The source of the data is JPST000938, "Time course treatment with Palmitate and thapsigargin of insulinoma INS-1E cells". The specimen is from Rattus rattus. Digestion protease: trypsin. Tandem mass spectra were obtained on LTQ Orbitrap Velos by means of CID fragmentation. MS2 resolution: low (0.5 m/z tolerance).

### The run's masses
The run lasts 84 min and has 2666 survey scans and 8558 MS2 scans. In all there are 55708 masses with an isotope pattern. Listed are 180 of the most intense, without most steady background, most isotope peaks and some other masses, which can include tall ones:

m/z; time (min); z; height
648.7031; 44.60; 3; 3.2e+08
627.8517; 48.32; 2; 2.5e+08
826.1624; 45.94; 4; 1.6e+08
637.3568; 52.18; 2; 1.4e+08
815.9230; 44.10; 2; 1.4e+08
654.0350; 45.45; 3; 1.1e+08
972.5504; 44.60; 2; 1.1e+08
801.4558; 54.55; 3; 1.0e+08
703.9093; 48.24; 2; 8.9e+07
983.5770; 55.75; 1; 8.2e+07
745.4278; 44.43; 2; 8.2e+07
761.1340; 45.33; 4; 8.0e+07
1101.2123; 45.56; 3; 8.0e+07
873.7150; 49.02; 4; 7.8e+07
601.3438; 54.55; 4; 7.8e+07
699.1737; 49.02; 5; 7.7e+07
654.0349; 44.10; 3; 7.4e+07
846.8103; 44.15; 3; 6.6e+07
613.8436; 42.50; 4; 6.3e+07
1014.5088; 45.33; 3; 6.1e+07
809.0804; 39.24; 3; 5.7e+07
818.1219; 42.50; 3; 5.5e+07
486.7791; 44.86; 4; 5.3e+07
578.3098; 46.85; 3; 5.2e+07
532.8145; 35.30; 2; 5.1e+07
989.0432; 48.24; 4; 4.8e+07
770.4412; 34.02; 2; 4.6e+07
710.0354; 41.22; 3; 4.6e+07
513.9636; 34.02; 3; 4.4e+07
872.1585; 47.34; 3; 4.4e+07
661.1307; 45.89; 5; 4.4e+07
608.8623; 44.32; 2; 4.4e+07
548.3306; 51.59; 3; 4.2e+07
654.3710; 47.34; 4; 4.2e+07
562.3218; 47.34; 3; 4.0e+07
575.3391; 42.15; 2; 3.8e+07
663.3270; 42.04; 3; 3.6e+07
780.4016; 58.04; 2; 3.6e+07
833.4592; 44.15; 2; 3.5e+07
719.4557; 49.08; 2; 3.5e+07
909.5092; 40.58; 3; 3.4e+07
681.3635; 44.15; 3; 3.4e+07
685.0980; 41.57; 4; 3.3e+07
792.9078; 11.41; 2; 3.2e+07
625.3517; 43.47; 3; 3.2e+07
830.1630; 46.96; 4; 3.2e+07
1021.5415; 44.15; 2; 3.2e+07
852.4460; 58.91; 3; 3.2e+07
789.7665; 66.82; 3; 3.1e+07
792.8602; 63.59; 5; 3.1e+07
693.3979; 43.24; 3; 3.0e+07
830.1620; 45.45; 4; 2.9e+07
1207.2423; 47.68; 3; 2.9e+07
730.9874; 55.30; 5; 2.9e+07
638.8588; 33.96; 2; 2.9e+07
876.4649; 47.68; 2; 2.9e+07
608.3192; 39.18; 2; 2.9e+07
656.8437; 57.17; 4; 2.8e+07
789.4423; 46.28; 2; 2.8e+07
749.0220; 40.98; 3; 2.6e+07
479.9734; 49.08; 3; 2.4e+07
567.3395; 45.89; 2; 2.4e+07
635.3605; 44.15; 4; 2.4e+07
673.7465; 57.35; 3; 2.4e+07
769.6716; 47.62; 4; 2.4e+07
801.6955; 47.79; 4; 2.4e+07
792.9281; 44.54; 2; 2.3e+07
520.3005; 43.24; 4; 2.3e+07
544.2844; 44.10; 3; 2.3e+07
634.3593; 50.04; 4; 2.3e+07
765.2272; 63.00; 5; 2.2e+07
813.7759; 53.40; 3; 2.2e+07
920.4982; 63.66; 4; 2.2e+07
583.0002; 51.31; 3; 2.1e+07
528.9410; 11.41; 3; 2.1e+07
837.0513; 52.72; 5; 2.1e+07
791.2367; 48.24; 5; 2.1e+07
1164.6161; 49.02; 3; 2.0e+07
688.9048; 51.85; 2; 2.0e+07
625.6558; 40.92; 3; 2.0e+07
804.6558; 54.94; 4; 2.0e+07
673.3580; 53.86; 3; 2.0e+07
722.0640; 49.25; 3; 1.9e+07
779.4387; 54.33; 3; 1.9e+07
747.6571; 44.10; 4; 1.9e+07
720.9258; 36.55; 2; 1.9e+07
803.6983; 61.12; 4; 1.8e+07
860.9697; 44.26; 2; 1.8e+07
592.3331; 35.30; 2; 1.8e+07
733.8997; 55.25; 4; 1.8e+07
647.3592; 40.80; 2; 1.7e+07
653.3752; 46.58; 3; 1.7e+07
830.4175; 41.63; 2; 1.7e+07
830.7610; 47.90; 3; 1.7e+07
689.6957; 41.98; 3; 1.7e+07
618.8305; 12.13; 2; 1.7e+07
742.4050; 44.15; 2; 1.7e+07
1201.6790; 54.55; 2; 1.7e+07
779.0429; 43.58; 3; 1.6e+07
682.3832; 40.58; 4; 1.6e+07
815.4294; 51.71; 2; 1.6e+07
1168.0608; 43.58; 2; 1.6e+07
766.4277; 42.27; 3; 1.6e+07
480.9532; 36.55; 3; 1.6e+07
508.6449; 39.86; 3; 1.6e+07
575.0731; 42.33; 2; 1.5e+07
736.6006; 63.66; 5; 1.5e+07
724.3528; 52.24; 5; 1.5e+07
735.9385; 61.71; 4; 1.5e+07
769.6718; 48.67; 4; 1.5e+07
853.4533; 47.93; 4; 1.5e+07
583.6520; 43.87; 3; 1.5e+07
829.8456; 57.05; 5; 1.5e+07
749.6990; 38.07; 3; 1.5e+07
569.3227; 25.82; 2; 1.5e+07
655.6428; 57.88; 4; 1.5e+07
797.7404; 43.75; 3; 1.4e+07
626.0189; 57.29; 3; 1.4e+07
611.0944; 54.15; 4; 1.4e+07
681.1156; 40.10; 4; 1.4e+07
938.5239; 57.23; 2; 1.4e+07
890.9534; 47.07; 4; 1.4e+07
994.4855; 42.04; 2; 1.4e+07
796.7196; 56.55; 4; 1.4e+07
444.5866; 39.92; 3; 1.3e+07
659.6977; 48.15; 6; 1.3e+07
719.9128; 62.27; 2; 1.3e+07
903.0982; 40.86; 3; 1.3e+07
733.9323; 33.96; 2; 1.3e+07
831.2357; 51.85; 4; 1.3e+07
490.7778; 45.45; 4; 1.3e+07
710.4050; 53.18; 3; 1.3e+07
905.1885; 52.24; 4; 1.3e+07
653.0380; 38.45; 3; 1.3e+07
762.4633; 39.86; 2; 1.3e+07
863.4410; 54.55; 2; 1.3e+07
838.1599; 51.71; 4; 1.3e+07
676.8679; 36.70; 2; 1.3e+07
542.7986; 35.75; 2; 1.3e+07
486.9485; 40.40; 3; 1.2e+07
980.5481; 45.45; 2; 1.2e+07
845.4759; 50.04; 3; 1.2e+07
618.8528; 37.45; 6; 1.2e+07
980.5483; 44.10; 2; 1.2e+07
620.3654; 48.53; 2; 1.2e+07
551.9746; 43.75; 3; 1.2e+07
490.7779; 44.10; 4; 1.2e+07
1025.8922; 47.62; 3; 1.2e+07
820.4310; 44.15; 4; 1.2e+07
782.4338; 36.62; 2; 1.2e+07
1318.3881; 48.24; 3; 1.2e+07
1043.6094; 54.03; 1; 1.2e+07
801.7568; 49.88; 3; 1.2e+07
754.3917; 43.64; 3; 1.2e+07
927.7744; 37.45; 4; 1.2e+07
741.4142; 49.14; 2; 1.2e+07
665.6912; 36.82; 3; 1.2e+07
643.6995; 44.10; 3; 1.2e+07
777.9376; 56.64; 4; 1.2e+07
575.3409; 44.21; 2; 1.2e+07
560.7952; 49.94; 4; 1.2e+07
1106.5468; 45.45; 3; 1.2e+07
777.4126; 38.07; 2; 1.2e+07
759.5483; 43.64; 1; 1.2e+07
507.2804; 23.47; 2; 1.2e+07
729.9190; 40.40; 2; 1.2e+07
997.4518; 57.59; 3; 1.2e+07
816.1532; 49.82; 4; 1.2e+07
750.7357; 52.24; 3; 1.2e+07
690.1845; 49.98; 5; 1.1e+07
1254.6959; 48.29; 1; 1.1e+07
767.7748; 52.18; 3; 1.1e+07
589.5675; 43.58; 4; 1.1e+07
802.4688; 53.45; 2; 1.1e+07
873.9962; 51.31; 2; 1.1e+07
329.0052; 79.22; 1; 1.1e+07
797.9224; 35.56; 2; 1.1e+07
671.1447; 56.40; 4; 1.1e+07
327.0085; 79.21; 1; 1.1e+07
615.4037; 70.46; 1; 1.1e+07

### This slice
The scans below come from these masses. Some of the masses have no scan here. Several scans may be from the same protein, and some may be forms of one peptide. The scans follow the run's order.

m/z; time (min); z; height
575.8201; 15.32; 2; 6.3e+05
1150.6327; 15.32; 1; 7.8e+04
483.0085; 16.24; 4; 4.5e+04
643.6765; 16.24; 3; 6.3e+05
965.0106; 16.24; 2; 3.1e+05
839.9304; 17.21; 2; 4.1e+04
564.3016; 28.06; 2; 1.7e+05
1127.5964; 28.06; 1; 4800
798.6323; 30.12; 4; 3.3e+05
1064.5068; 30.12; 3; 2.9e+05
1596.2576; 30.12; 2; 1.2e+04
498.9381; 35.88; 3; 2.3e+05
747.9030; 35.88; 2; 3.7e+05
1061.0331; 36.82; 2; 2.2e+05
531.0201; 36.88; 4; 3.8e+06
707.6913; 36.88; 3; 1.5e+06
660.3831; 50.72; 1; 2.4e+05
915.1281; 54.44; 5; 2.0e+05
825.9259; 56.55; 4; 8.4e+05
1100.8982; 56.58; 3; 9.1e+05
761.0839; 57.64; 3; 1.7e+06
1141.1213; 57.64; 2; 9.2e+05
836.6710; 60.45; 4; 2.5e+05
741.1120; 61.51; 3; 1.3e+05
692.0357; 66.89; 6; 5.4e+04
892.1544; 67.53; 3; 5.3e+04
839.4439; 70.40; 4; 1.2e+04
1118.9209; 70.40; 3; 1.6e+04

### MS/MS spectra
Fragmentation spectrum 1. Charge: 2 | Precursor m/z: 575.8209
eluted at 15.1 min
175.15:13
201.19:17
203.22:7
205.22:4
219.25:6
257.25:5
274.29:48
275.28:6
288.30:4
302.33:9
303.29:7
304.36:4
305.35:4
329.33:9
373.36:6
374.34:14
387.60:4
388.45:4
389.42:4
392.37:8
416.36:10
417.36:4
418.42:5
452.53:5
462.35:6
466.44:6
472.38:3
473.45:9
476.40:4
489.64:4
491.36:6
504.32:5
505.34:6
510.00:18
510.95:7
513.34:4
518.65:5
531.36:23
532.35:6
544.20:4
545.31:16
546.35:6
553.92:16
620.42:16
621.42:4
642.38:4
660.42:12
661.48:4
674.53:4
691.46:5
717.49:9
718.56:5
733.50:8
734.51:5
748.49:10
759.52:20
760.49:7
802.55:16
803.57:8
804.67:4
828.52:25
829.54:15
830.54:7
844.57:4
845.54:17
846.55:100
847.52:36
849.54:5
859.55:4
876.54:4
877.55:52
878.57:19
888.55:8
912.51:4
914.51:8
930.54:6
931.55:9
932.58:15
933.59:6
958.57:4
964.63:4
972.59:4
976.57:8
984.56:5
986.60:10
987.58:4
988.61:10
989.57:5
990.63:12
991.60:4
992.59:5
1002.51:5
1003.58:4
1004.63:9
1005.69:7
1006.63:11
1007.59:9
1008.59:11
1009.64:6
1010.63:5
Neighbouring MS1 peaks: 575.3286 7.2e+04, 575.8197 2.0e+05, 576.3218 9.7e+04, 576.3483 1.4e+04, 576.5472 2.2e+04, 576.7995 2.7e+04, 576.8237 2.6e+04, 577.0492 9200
Labelled peaks: {"175.15": "y1 +R", "274.29": "y2 +V", "531.36": "y4 +QE", "660.42": "y5 +E", "759.52": "y6 +V", "392.37": "b1 +[+304.2054]-S", "491.36": "b2 +V", "620.42": "b3 +E", "748.49": "b4 +Q", "877.55": "b5 +E", "976.57": "b6 +V", "513.34": "y4-H2O", "642.38": "y5-H2O", "473.45": "b2-H2O", "859.55": "b5-H2O", "958.57": "b6-H2O", "849.54": "a5", "532.35": "y4 isotope", "621.42": "b3 isotope", "661.48": "y5 isotope", "760.49": "y6 isotope", "878.57": "b5 isotope"}
Proposed peptides: {"[+304.2054]-SVEQEVR": 0.98}
From: FAST kinase domain-containing protein 4 (Tbrg4, Q5M9G9, Rattus norvegicus)

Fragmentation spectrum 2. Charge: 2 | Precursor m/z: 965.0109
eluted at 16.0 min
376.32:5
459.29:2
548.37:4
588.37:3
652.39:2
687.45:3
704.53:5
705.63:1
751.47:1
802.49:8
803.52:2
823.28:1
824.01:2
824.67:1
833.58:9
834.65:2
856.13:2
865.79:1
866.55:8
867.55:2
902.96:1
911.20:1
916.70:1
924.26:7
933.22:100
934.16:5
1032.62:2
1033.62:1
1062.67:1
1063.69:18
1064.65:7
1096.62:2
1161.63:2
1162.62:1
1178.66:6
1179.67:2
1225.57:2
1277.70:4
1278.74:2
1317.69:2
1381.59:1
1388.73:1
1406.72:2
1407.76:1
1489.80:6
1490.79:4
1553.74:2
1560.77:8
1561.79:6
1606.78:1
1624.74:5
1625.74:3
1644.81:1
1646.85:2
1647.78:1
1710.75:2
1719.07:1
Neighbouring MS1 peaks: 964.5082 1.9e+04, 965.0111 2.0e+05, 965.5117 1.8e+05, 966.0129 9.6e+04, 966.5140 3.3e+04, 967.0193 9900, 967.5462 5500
Labelled peaks: {"548.37": "y2 +PK[+304.2054]", "704.53": "y3 +R", "833.58": "y4 +E", "1063.69": "y6 +TE", "1178.66": "y7 +D", "1277.70": "y8 +V", "1406.72": "y9 +E", "1553.74": "y10 +M[+15.9949]", "376.32": "b1 +[+304.2054]-A", "652.39": "b3 +M[+15.9949]E", "751.47": "b4 +V", "866.55": "b5 +D", "1096.62": "b7 +TE", "1225.57": "b8 +E", "687.45": "y3-NH3", "1161.63": "y7-NH3", "705.63": "y3 isotope", "834.65": "y4 isotope", "867.55": "b5 isotope", "1064.65": "y6 isotope", "1162.62": "y7-NH3 isotope", "1179.67": "y7 isotope", "1278.74": "y8 isotope", "1407.76": "y9 isotope"}
Proposed peptides: {"[+304.2054]-AM[+15.9949]EVDTEERPK[+304.2054]": 0.99}
From: Nucleolar protein 16 (Nop16, Q1RP77, Rattus norvegicus)

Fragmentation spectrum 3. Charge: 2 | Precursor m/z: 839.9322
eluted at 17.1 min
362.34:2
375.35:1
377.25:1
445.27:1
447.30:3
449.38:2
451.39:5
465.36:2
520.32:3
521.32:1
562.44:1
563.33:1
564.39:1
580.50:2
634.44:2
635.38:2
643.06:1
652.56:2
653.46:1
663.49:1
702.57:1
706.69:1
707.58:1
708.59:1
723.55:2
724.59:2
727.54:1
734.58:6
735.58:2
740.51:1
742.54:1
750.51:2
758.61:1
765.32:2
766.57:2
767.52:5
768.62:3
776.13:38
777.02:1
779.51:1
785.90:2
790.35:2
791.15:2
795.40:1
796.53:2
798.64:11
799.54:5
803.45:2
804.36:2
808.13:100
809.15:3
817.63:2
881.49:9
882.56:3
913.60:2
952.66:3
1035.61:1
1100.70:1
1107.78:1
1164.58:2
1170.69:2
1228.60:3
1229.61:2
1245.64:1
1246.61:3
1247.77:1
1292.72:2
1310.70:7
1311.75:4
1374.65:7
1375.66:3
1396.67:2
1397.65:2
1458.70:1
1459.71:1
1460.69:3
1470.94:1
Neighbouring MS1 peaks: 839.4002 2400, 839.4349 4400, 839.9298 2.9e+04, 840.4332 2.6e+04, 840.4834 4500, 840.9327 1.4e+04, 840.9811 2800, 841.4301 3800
Labelled peaks: {"451.39": "y1 +K[+304.2054]", "798.64": "y4 +AM[+15.9949]E", "1170.69": "y8", "766.57": "b5", "881.49": "b6 +D", "952.66": "b7 +A", "1228.60": "b9 +M[+15.9949]E", "799.54": "y4 isotope", "882.56": "b6 isotope", "1229.61": "b9 isotope"}
Proposed peptides: {"[+304.2054]-GM[+15.9949]GSLDAM[+15.9949]EK[+304.2054]": 0.90}
From: Inosine-5'-monophosphate dehydrogenase 1 (Impdh1, D3ZLZ7, Rattus norvegicus)

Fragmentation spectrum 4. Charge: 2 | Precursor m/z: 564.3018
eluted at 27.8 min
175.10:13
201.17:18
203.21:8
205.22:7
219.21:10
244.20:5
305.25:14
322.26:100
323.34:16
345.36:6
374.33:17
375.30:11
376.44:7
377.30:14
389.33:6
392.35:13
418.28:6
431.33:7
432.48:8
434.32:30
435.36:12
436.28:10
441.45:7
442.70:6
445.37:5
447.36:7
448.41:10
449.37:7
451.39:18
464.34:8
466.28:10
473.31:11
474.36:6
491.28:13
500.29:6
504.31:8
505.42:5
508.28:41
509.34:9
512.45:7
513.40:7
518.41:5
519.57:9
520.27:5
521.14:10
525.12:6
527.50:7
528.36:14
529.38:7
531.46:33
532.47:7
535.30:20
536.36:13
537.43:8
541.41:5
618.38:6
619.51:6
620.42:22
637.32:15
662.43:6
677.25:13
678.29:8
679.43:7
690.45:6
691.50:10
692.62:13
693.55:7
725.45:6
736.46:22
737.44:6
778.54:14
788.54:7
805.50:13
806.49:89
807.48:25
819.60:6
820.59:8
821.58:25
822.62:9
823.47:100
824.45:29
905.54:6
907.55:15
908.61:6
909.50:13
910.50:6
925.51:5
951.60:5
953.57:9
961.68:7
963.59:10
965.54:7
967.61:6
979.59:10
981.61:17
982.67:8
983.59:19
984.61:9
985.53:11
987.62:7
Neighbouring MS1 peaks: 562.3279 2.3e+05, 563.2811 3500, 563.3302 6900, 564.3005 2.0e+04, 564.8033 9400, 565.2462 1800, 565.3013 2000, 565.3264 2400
Labelled peaks: {"175.10": "y1 +R", "322.26": "y2 +F", "451.39": "y3 +E", "508.28": "y4 +G", "637.32": "y5 +E", "736.46": "y6 +V", "392.35": "b1 +[+304.2054]-S", "620.42": "b3 +VE", "806.49": "b5 +GE", "953.57": "b6 +F", "305.25": "y2-NH3", "473.31": "b2-H2O", "788.54": "b5-H2O", "925.51": "a6", "491.28": "b2 or y4-NH3", "509.34": "y4 isotope", "737.44": "y6 isotope", "807.48": "b5 isotope"}
Proposed peptides: {"[+304.2054]-SVEGEFR": 0.99}
From: 28S rRNA (uridine-N(3))-methyltransferase (Spout1, A0A8I5ZVR0, Rattus norvegicus)

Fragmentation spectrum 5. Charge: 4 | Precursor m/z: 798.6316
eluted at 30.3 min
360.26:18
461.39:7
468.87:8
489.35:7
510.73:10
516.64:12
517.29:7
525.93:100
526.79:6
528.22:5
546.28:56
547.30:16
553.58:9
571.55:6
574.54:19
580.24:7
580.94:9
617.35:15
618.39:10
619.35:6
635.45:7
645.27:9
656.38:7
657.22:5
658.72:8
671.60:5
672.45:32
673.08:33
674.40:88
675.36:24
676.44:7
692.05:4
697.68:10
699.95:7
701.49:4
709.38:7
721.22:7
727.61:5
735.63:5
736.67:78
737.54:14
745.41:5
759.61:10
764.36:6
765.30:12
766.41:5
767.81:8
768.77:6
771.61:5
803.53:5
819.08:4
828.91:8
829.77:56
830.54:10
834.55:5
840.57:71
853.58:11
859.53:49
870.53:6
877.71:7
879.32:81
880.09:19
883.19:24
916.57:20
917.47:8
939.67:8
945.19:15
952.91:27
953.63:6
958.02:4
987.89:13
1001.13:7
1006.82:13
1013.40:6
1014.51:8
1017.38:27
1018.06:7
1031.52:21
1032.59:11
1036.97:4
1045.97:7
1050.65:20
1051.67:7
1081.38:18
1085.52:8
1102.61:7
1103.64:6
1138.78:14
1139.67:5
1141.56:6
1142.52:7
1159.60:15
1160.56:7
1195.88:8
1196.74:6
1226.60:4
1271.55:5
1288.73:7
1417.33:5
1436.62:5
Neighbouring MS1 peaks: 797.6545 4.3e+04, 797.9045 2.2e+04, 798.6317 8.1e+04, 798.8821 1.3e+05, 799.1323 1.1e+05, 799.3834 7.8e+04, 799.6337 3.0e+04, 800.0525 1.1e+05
Labelled peaks: {"360.26": "y3 +QGR", "489.35": "y4 +E", "546.28": "y5 +G", "617.35": "y6 +A", "674.40": "y7 +G", "916.57": "y9 +NQ", "1031.52": "y10 +D", "1102.61": "y11 +A", "1159.60": "y12 +G", "645.27": "y13++ +E", "461.39": "b1 +[+304.2054]-R", "468.87": "b5++", "1050.65": "b6 +N", "525.93": "b6++", "574.54": "b7++ +P", "672.45": "b9++ +PV", "736.67": "b10++ +Q", "765.30": "b11++ +G", "829.77": "b12++ +E", "879.32": "b13++ +V", "952.91": "b14++ +M[+15.9949]", "1017.38": "b15++ +E", "1081.38": "b17++ +GA", "1138.78": "b18++ +D", "1195.88": "b19++ +N", "656.38": "y7-H2O", "1085.52": "y11-NH3", "1141.56": "y12-H2O", "1142.52": "y12-NH3", "547.30": "y5 isotope", "675.36": "y7 isotope", "917.47": "y9 isotope", "1051.67": "b6 isotope", "1103.64": "y11 isotope", "1160.56": "y12 isotope"}
Proposed peptides: {"[+304.2054]-RPQYSNPPVQGEVM[+15.9949]EGADNQGAGEQGR": 0.99}
From: Y-box-binding protein 1 (Ybx1, P62961, Rattus norvegicus)

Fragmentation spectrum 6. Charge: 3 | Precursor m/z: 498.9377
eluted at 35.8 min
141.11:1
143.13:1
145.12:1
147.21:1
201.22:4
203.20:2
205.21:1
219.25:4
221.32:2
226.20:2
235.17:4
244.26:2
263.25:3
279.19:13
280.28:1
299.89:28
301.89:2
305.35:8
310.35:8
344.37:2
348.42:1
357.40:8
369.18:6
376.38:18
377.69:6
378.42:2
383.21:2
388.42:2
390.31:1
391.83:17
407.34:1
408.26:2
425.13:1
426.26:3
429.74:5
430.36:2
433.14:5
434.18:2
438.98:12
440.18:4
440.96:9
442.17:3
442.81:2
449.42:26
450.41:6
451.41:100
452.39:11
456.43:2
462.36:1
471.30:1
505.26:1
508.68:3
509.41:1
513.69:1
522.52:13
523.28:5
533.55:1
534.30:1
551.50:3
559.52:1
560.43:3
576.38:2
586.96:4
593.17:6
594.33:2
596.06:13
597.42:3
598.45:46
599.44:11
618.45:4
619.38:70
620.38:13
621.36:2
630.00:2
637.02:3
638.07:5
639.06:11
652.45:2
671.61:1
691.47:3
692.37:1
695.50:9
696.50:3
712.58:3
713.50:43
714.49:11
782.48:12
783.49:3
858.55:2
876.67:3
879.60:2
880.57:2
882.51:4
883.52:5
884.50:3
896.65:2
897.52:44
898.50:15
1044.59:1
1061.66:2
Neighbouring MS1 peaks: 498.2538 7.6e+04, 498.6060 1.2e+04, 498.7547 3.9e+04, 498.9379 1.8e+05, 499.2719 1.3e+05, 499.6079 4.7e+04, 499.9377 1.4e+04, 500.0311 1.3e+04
Labelled peaks: {"451.41": "y1 +K[+304.2054]", "226.20": "y1++", "598.45": "y2 +F", "299.89": "y2++", "713.50": "y3 +D", "357.40": "y3++", "876.67": "y4 +Y", "438.98": "y4++", "560.43": "y6++ +NE", "376.38": "b1 +[+304.2054]-A", "619.38": "b3 +NE", "310.35": "b3++", "782.48": "b4 +Y", "391.83": "b4++", "897.52": "b5 +D", "449.42": "b5++", "1044.59": "b6 +F", "695.50": "y3-H2O", "858.55": "y4-H2O", "452.39": "y1 isotope", "599.44": "y2 isotope", "620.38": "b3 isotope", "714.49": "y3 isotope", "783.49": "b4 isotope", "898.50": "b5 isotope"}
Proposed peptides: {"[+304.2054]-ANEYDFK[+304.2054]": 0.98}
From: Nuclear pore complex protein Nup133 (Nup133, D3Z8B2, Rattus norvegicus)

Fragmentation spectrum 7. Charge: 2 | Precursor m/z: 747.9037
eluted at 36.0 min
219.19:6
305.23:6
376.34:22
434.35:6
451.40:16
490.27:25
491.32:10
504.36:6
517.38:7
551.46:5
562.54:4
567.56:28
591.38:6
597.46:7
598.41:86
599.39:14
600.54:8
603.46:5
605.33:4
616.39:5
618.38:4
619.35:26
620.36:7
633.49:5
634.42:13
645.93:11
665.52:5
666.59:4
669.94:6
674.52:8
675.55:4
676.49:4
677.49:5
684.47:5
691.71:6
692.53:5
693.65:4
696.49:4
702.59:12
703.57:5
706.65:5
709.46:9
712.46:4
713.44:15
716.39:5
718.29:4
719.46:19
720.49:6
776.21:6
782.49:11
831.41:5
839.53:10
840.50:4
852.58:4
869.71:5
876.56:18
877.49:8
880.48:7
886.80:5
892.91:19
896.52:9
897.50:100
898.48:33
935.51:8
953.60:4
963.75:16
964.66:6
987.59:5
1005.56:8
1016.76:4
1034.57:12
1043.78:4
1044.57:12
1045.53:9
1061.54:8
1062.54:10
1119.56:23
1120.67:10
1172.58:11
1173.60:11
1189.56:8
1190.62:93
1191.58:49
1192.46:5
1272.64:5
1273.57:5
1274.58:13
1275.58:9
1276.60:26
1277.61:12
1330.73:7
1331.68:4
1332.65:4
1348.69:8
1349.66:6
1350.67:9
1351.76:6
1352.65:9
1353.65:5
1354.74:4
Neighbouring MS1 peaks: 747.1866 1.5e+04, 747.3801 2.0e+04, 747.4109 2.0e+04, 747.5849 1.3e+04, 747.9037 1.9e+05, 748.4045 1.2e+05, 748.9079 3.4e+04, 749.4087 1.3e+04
The same neutral mass as scan 6, at another charge and at about the same time. Recurring here: that scan's b3, b4, b5, b6, y1, y2, y3 and y4.
Labelled peaks: {"451.40": "y1 +K[+304.2054]", "598.41": "y2 +F", "713.44": "y3 +D", "876.56": "y4 +Y", "1005.56": "y5 +E", "1119.56": "y6 +N", "376.34": "b1 +[+304.2054]-A", "490.27": "b2 +N", "619.35": "b3 +E", "782.49": "b4 +Y", "897.50": "b5 +D", "1044.57": "b6 +F", "434.35": "y1-NH3", "696.49": "y3-NH3", "987.59": "y5-H2O", "880.48": "b5-NH3", "591.38": "a3", "491.32": "b2 isotope", "599.39": "y2 isotope", "620.36": "b3 isotope", "877.49": "y4 isotope", "898.48": "b5 isotope", "1045.53": "b6 isotope", "1120.67": "y6 isotope"}
Proposed peptides: {"[+304.2054]-ANEYDFK[+304.2054]": 0.99}
From: Nuclear pore complex protein Nup133 (Nup133, D3Z8B2, Rattus norvegicus)

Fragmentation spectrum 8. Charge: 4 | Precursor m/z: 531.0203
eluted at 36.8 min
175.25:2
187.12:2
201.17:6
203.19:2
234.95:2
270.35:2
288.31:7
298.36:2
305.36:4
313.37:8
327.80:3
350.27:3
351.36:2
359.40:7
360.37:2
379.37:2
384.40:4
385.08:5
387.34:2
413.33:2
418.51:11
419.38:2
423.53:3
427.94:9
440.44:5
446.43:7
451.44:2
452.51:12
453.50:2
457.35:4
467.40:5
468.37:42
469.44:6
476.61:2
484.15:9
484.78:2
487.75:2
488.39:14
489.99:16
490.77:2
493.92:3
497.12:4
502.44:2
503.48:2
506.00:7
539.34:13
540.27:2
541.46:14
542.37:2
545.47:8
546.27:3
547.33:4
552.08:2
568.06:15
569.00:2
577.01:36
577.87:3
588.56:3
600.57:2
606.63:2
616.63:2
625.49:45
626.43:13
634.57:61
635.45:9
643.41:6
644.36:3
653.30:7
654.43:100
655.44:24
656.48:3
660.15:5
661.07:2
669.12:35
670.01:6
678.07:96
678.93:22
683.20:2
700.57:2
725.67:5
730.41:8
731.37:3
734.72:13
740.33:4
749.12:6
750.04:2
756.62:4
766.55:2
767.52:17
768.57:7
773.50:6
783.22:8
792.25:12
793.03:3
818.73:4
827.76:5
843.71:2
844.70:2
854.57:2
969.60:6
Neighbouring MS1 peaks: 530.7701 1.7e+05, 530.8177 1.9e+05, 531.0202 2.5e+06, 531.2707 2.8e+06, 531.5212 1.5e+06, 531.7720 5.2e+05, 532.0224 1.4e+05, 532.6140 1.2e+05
Labelled peaks: {"175.25": "y1 +R", "288.31": "y2 +L", "359.40": "y3 +A", "488.39": "y4 +E", "625.49": "y5 +H", "541.46": "y9++", "577.01": "y10++ +A", "634.57": "y11++ +D", "678.07": "y12++ +S", "452.51": "y12+++", "734.72": "y13++ +L", "489.99": "y13+++", "792.25": "y14++ +D", "468.37": "b1 +[+304.2054]-Y", "539.34": "b2 +A", "654.43": "b3 +D", "767.52": "b4 +L", "854.57": "b5 +S", "427.94": "b5++", "969.60": "b6 +D", "568.06": "y10-H2O++", "669.12": "y12-H2O++", "360.37": "y3 isotope", "469.44": "b1 isotope", "540.27": "b2 isotope", "655.44": "b3 isotope", "768.57": "b4 isotope"}
Proposed peptides: {"[+304.2054]-YADLSDAANRN[+0.9840]HEALR": 0.95}
From: Peripherin (Prph, P21807, Rattus norvegicus)

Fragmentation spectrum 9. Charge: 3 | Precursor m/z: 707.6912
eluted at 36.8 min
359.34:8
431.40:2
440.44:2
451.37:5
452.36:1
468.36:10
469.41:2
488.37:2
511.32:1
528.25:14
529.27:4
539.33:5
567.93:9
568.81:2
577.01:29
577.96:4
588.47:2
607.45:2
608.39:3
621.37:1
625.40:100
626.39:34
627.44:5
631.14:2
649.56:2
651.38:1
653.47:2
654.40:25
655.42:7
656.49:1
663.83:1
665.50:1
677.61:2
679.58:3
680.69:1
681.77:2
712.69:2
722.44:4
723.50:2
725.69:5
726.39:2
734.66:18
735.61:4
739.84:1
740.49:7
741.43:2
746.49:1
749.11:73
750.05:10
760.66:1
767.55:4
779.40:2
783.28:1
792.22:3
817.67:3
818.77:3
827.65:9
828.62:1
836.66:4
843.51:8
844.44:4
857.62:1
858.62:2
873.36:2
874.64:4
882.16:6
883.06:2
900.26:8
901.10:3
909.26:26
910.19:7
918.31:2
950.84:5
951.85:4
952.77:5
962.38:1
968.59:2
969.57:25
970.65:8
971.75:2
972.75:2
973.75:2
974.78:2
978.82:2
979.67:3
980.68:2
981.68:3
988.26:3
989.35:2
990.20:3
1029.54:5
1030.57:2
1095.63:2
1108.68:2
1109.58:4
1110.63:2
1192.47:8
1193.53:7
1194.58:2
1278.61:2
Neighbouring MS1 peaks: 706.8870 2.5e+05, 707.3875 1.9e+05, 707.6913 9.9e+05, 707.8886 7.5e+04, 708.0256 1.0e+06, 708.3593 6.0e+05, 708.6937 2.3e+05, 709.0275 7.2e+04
Same neutral mass as scan 8, in a different charge state and at about the same time. Shared peaks include that scan's b2, b3, b4, b6, y3, y5, y10++ and y13++.
Labelled peaks: {"359.34": "y3 +ALR", "625.40": "y5 +HE", "577.01": "y10++", "734.66": "y13++ +LSD", "528.25": "y14+++ +D", "827.65": "y15++ +A", "468.36": "b1 +[+304.2054]-Y", "539.33": "b2 +A", "654.40": "b3 +D", "767.55": "b4 +L", "969.57": "b6 +SD", "749.11": "b11++", "882.16": "b13++ +HE", "607.45": "y5-H2O", "608.39": "y5-NH3", "722.44": "y6-H2O", "567.93": "y10-H2O++", "440.44": "a1", "469.41": "b1 isotope", "655.42": "b3 isotope", "723.50": "y6-H2O isotope", "970.65": "b6 isotope"}
Proposed peptides: {"[+304.2054]-YADLSDAANRN[+0.9840]HEALR": 0.98}
From: Peripherin (Prph, P21807, Rattus norvegicus)

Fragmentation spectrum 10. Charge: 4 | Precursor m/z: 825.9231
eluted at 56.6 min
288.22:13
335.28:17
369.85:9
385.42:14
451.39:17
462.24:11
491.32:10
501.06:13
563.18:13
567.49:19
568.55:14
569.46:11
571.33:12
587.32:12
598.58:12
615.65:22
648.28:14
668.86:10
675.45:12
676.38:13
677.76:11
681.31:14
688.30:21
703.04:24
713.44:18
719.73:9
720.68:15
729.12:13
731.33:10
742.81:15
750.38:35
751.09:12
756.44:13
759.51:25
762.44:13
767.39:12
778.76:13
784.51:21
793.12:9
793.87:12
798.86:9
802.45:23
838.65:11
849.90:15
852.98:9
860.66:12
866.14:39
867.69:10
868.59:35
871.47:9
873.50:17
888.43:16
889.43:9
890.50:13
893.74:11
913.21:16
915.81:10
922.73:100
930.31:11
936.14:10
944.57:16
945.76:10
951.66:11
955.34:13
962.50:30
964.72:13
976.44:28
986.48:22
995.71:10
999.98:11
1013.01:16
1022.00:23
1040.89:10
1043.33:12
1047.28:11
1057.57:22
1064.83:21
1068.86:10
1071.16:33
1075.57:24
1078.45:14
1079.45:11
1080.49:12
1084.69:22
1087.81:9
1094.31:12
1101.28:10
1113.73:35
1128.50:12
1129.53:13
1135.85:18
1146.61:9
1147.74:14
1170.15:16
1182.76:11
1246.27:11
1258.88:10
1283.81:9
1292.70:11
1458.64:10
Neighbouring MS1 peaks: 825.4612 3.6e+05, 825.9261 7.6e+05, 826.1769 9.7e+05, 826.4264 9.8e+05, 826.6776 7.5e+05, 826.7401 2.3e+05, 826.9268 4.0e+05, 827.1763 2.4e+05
Labelled peaks: {"288.22": "y2 +LR", "385.42": "y3 +P", "587.32": "y5 +DS", "688.30": "y6 +T", "802.45": "y7 +N", "962.50": "y8 +C[+57.0215]", "1075.57": "y9 +L", "1146.61": "y10 +A", "491.32": "b2 +[+304.2054]-AD", "756.44": "b4 +HQ", "759.51": "b11++", "866.14": "b13++ +VN", "922.73": "b14++ +L", "1078.45": "b17++ +PTI", "1113.73": "b18++ +A", "1170.15": "b19++ +L", "1057.57": "y9-H2O"}
Proposed peptides: {"[+304.2054]-ADHQPLTEASYVNLPTIALC[+57.0215]NTDSPLR": 0.99}
From: Small ribosomal subunit protein uS2 (Rpsa, P38983, Rattus norvegicus)

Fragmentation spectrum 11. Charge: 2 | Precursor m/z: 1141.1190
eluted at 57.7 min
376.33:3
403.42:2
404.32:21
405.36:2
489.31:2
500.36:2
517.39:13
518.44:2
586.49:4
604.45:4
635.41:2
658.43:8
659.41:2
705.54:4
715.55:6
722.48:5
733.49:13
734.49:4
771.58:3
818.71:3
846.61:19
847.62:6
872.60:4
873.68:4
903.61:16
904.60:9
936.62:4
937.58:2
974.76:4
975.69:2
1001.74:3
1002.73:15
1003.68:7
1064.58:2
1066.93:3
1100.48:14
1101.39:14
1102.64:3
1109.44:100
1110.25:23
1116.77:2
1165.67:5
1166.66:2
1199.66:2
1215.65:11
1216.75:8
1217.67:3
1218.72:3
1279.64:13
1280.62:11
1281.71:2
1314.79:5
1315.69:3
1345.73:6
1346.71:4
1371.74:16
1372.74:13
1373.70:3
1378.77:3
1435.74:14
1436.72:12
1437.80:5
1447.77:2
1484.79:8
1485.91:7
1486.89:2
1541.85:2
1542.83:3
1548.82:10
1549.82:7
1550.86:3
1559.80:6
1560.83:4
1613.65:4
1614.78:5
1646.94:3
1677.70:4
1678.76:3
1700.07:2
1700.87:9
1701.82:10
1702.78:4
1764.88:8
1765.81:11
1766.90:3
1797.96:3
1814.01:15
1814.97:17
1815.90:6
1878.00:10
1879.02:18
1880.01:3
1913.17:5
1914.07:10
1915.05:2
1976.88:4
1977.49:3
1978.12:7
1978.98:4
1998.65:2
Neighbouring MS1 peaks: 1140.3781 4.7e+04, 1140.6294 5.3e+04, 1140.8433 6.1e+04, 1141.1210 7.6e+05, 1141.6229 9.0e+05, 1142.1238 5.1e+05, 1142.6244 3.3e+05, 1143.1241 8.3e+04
Labelled peaks: {"635.41": "y5", "722.48": "y6 +S", "936.62": "y8 +TL", "1064.58": "y9 +Q", "1165.67": "y10 +T", "1279.64": "y11 +N", "1378.77": "y12 +V", "1435.74": "y13 +G", "1548.82": "y14 +L", "1764.88": "y16 +SE", "1878.00": "y17 +L", "404.32": "b1 +[+304.2054]-V", "517.39": "b2 +L", "604.45": "b3 +S", "733.49": "b4 +E", "846.61": "b5 +L", "903.61": "b6 +G", "1002.73": "b7 +V", "1116.77": "b8 +N", "1345.73": "b10 +TQ", "1559.80": "b12 +TL", "1646.94": "b13 +S", "586.49": "b3-H2O", "715.55": "b4-H2O", "1199.66": "b9-H2O", "1541.85": "b12-H2O", "1542.83": "b12-NH3", "1700.07": "b14-H2O", "376.33": "a1", "489.31": "a2", "705.54": "a4", "405.36": "b1 isotope", "518.44": "b2 isotope", "734.49": "b4 isotope", "847.62": "b5 isotope", "904.60": "b6 isotope", "937.58": "y8 isotope", "1003.68": "b7 isotope", "1166.66": "y10 isotope", "1280.62": "y11 isotope", "1346.71": "b10 isotope", "1436.72": "y13 isotope", "1549.82": "y14 isotope", "1560.83": "b12 isotope"}
Proposed peptides: {"[+304.2054]-VLSELGVNTQTLSAM[+15.9949]EIR": 0.99}
From: Isoleucine--tRNA ligase, mitochondrial (Iars2, A0A0G2K261, Rattus norvegicus)

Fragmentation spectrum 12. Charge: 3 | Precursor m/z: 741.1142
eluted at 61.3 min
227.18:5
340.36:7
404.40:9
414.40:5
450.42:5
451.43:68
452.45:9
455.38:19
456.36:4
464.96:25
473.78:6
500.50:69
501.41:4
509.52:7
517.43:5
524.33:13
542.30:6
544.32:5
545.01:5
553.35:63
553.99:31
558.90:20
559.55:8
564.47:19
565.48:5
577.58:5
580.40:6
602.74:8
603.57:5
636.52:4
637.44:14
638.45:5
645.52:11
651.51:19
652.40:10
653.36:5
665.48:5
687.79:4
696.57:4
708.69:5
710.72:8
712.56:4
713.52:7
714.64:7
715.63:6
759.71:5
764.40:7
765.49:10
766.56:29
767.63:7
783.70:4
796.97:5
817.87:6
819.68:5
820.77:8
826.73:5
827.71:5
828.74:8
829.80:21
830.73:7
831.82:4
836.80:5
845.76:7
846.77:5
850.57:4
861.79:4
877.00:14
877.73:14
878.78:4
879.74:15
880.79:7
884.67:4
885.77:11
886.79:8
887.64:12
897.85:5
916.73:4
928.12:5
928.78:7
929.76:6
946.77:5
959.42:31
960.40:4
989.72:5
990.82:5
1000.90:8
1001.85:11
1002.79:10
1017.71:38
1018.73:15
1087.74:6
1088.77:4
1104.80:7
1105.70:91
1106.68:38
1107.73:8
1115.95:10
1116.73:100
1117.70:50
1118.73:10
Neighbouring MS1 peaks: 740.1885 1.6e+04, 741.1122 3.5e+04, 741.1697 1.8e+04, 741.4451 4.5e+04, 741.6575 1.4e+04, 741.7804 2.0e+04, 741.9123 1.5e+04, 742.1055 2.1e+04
Labelled peaks: {"451.43": "y1 +K[+304.2054]", "564.47": "y2 +L", "651.51": "y3 +S", "766.56": "y4 +D", "879.74": "y5 +L", "1105.70": "y7 +PE", "553.35": "y7++", "602.74": "y8++ +V", "404.40": "b1 +[+304.2054]-V", "517.43": "b2 +L", "645.52": "b3 +Q", "845.76": "b5 +SL", "946.77": "b6 +T", "1017.71": "b7 +A", "1116.73": "b8 +V", "558.90": "b8++", "829.80": "b13++", "500.50": "b7-H2O++", "820.77": "b13-H2O++", "452.45": "y1 isotope", "565.48": "y2 isotope", "652.40": "y3 isotope", "767.63": "y4 isotope", "880.79": "y5 isotope", "1018.73": "b7 isotope", "1106.68": "y7 isotope", "1117.70": "b8 isotope"}
Proposed peptides: {"[+304.2054]-VLQSLTAVPELDSLK[+304.2054]": 0.99}
From: Adenylyltransferase and sulfurtransferase MOCS3 (Mocs3, A0ABK0L1R3, Rattus norvegicus)

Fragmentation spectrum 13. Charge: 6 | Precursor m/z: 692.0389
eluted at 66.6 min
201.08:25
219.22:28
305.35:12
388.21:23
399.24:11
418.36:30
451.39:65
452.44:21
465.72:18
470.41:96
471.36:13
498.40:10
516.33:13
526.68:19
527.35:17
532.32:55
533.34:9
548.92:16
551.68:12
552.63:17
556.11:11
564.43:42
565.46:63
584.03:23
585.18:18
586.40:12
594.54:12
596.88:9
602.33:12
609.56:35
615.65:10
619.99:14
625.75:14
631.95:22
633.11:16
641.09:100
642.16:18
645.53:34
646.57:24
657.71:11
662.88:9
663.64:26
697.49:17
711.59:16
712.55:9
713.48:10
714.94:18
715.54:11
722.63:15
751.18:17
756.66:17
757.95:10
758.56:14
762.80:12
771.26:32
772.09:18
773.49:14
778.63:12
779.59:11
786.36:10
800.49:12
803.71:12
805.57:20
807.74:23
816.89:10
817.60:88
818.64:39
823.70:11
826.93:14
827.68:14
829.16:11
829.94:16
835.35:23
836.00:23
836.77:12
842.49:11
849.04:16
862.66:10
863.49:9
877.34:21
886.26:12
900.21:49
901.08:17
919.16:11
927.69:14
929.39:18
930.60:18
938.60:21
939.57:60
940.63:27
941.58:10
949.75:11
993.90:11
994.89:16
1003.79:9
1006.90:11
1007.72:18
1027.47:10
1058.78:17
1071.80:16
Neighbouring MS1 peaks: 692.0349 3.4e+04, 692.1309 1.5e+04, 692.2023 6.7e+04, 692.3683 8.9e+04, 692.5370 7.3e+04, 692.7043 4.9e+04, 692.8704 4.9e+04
Labelled peaks: {"399.24": "y3 +HSR", "498.40": "y4 +V", "842.49": "y8", "939.57": "y9 +P", "470.41": "y9++", "641.09": "y12++ +NNL", "900.21": "y16++", "949.75": "y17++ +V", "1071.80": "y19++ +ED", "418.36": "b1 +[+304.2054]-L", "532.32": "b2 +N", "645.53": "b3 +I", "817.60": "b5 +GD", "565.46": "b8++ +LQA", "1003.79": "b13++", "800.49": "b5-NH3", "533.34": "b2 isotope", "818.64": "b5 isotope", "940.63": "y9 isotope"}
Proposed peptides: {"[+304.2054]-LNIGDLQATK[+304.2054]ETIEDVEEM[+15.9949]LNNLPGVTSVHSR": 0.90}
From: 26S proteasome non-ATPase regulatory subunit 13 (Psmd13, B0BN93, Rattus norvegicus)

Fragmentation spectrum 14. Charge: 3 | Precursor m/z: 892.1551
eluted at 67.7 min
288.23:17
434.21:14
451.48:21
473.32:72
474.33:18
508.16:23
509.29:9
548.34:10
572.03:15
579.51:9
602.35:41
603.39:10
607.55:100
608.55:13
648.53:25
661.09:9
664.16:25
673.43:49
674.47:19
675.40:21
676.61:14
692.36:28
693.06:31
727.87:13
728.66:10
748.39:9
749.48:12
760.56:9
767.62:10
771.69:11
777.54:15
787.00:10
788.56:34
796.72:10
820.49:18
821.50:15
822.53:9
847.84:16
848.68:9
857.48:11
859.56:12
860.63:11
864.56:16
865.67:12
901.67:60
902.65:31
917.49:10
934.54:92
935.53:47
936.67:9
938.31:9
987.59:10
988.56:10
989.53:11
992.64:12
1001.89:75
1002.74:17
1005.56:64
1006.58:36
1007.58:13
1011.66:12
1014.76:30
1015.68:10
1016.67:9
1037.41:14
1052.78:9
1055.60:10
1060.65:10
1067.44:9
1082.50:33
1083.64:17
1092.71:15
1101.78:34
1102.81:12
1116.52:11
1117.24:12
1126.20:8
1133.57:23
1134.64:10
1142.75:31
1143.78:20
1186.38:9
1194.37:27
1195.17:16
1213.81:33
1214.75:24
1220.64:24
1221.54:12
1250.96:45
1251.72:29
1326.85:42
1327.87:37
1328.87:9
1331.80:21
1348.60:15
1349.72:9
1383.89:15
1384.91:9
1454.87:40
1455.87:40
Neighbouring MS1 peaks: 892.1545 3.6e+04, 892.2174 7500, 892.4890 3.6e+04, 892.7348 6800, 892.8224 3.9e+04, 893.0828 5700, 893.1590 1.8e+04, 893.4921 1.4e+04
Labelled peaks: {"288.23": "y2 +LR", "473.32": "y4 +GQ", "602.35": "y5 +E", "673.43": "y6 +A", "820.49": "y7 +M[+15.9949]", "934.54": "y8 +N", "1005.56": "y9 +A", "1133.57": "y10 +Q", "1220.64": "y11 +S", "1348.60": "y13 +GA", "788.56": "b4", "901.67": "b5 +I", "1014.76": "b6 +L", "1142.75": "b7 +Q", "1213.81": "b8 +A", "607.55": "b8++", "1326.85": "b9 +L", "1383.89": "b10 +G", "1454.87": "b11 +A", "771.69": "b12++ +S", "1001.89": "b16++", "1037.41": "b17++ +A", "1101.78": "b18++ +E", "1194.37": "b20++ +GQ", "1250.96": "b21++ +L", "917.49": "y8-NH3", "988.56": "y9-NH3", "1116.52": "y10-NH3", "760.56": "a4", "474.33": "y4 isotope", "603.39": "y5 isotope", "674.47": "y6 isotope", "902.65": "b5 isotope", "935.53": "y8 isotope", "1006.58": "y9 isotope", "1015.68": "b6 isotope", "1134.64": "y10 isotope", "1143.78": "b7 isotope", "1214.75": "b8 isotope", "1221.54": "y11 isotope", "1327.87": "b9 isotope", "1349.72": "y13 isotope", "1384.91": "b10 isotope", "1455.87": "b11 isotope"}
Proposed peptides: {"[+304.2054]-ELQLILQALGASQANM[+15.9949]AEGQLR": 0.99}
From: Glutamyl-tRNA(Gln) amidotransferase subunit B, mitochondrial (Gatb, A6J5Y1, Rattus norvegicus)

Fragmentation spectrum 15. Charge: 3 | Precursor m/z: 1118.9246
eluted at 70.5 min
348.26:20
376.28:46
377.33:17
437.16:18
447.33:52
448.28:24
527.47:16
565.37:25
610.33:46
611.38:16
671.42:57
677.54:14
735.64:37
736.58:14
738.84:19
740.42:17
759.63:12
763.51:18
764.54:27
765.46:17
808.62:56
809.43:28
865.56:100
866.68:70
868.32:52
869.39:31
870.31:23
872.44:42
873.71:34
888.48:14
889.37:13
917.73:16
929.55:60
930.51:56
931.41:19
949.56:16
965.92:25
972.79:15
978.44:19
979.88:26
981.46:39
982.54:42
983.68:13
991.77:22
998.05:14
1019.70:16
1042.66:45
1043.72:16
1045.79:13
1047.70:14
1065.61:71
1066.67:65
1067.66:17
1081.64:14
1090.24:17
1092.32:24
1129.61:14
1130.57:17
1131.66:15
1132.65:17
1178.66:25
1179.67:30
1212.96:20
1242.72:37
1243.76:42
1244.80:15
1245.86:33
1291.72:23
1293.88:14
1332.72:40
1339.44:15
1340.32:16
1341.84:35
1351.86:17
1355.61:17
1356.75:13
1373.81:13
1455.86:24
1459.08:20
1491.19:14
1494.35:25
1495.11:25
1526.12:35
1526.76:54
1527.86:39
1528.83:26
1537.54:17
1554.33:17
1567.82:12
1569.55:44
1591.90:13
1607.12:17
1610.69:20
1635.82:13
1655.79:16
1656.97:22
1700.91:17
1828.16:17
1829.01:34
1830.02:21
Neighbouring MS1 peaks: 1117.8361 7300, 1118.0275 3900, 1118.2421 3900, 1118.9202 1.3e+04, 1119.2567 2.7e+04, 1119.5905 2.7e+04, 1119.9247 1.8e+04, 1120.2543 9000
Labelled peaks: {"735.64": "y7", "872.44": "y8 +H", "929.55": "y9 +G", "1042.66": "y10 +L", "1129.61": "y11 +S", "565.37": "y11++", "1242.72": "y12 +L", "1355.61": "y13 +I", "764.54": "y15++ +TA", "1829.01": "y18 +EGD", "376.28": "b3 +[+42.0106]-SFV", "447.33": "b4 +A", "610.33": "b5 +Y", "868.32": "b7 +EE", "981.46": "b8 +L", "1526.76": "b10 +IK[+304.2054]", "1655.79": "b11 +E", "1828.16": "b13 +GD", "1339.44": "b22++", "991.77": "b15-H2O++", "348.26": "a3", "611.38": "b5 isotope", "736.58": "y7 isotope", "869.39": "b7 isotope", "1043.72": "y10 isotope", "1356.75": "y13 isotope", "1830.02": "y18 isotope"}
Proposed peptides: {"[+42.0106]-SFVAYEELIK[+304.2054]EGDTAILSLGHGSM[+15.9949]VAVR": 0.99}
From: tRNA (adenine(58)-N(1))-methyltransferase catalytic subunit TRMT61A (Trmt61a, Q6AY46, Rattus norvegicus)

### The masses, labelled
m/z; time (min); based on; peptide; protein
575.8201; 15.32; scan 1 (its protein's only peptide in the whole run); [+304.2054]-SVEQEVR; Tbrg4 (rests on one peptide)
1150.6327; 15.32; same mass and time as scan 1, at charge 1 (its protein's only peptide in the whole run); [+304.2054]-SVEQEVR; Tbrg4 (rests on one peptide)
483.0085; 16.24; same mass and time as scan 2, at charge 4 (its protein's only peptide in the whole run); [+304.2054]-AM[+15.9949]EVDTEERPK[+304.2054]; Nop16 (rests on one peptide)
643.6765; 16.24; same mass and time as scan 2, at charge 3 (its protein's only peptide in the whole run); [+304.2054]-AM[+15.9949]EVDTEERPK[+304.2054]; Nop16 (rests on one peptide)
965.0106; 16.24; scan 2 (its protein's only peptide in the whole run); [+304.2054]-AM[+15.9949]EVDTEERPK[+304.2054]; Nop16 (rests on one peptide)
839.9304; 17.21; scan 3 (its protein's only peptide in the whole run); [+304.2054]-GM[+15.9949]GSLDAM[+15.9949]EK[+304.2054]; Impdh1 (rests on one peptide)
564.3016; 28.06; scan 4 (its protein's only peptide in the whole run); [+304.2054]-SVEGEFR; Spout1 (rests on one peptide)
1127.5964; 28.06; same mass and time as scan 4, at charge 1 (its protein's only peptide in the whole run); [+304.2054]-SVEGEFR; Spout1 (rests on one peptide)
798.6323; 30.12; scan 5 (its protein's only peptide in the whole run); [+304.2054]-RPQYSNPPVQGEVM[+15.9949]EGADNQGAGEQGR; Ybx1 (rests on one peptide)
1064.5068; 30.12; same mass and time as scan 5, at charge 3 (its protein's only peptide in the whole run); [+304.2054]-RPQYSNPPVQGEVM[+15.9949]EGADNQGAGEQGR; Ybx1 (rests on one peptide)
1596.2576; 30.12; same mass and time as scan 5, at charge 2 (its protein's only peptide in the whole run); [+304.2054]-RPQYSNPPVQGEVM[+15.9949]EGADNQGAGEQGR; Ybx1 (rests on one peptide)
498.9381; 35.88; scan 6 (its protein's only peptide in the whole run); [+304.2054]-ANEYDFK[+304.2054]; Nup133 (rests on one peptide)
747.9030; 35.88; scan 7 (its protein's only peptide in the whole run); [+304.2054]-ANEYDFK[+304.2054]; Nup133 (rests on one peptide)
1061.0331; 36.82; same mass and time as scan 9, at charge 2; [+304.2054]-YADLSDAANRN[+0.9840]HEALR; Prph
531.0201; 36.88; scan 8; [+304.2054]-YADLSDAANRN[+0.9840]HEALR; Prph
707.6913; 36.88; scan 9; [+304.2054]-YADLSDAANRN[+0.9840]HEALR; Prph
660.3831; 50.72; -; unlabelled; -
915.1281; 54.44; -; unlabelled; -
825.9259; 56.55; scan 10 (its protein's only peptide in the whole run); [+304.2054]-ADHQPLTEASYVNLPTIALC[+57.0215]NTDSPLR; Rpsa (rests on one peptide)
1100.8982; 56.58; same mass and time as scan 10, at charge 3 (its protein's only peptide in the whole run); [+304.2054]-ADHQPLTEASYVNLPTIALC[+57.0215]NTDSPLR; Rpsa (rests on one peptide)
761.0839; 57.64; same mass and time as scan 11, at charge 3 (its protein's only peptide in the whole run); [+304.2054]-VLSELGVNTQTLSAM[+15.9949]EIR; Iars2 (rests on one peptide)
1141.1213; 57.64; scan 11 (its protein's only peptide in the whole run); [+304.2054]-VLSELGVNTQTLSAM[+15.9949]EIR; Iars2 (rests on one peptide)
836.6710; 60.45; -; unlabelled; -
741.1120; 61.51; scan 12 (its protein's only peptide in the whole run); [+304.2054]-VLQSLTAVPELDSLK[+304.2054]; Mocs3 (rests on one peptide)
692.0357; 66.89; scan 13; [+304.2054]-LNIGDLQATK[+304.2054]ETIEDVEEM[+15.9949]LNNLPGVTSVHSR; Psmd13
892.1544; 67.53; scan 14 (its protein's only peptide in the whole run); [+304.2054]-ELQLILQALGASQANM[+15.9949]AEGQLR; Gatb (rests on one peptide)
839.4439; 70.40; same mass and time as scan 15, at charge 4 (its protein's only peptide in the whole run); [+42.0106]-SFVAYEELIK[+304.2054]EGDTAILSLGHGSM[+15.9949]VAVR; Trmt61a (rests on one peptide)
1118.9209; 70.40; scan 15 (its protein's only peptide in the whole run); [+42.0106]-SFVAYEELIK[+304.2054]EGDTAILSLGHGSM[+15.9949]VAVR; Trmt61a (rests on one peptide)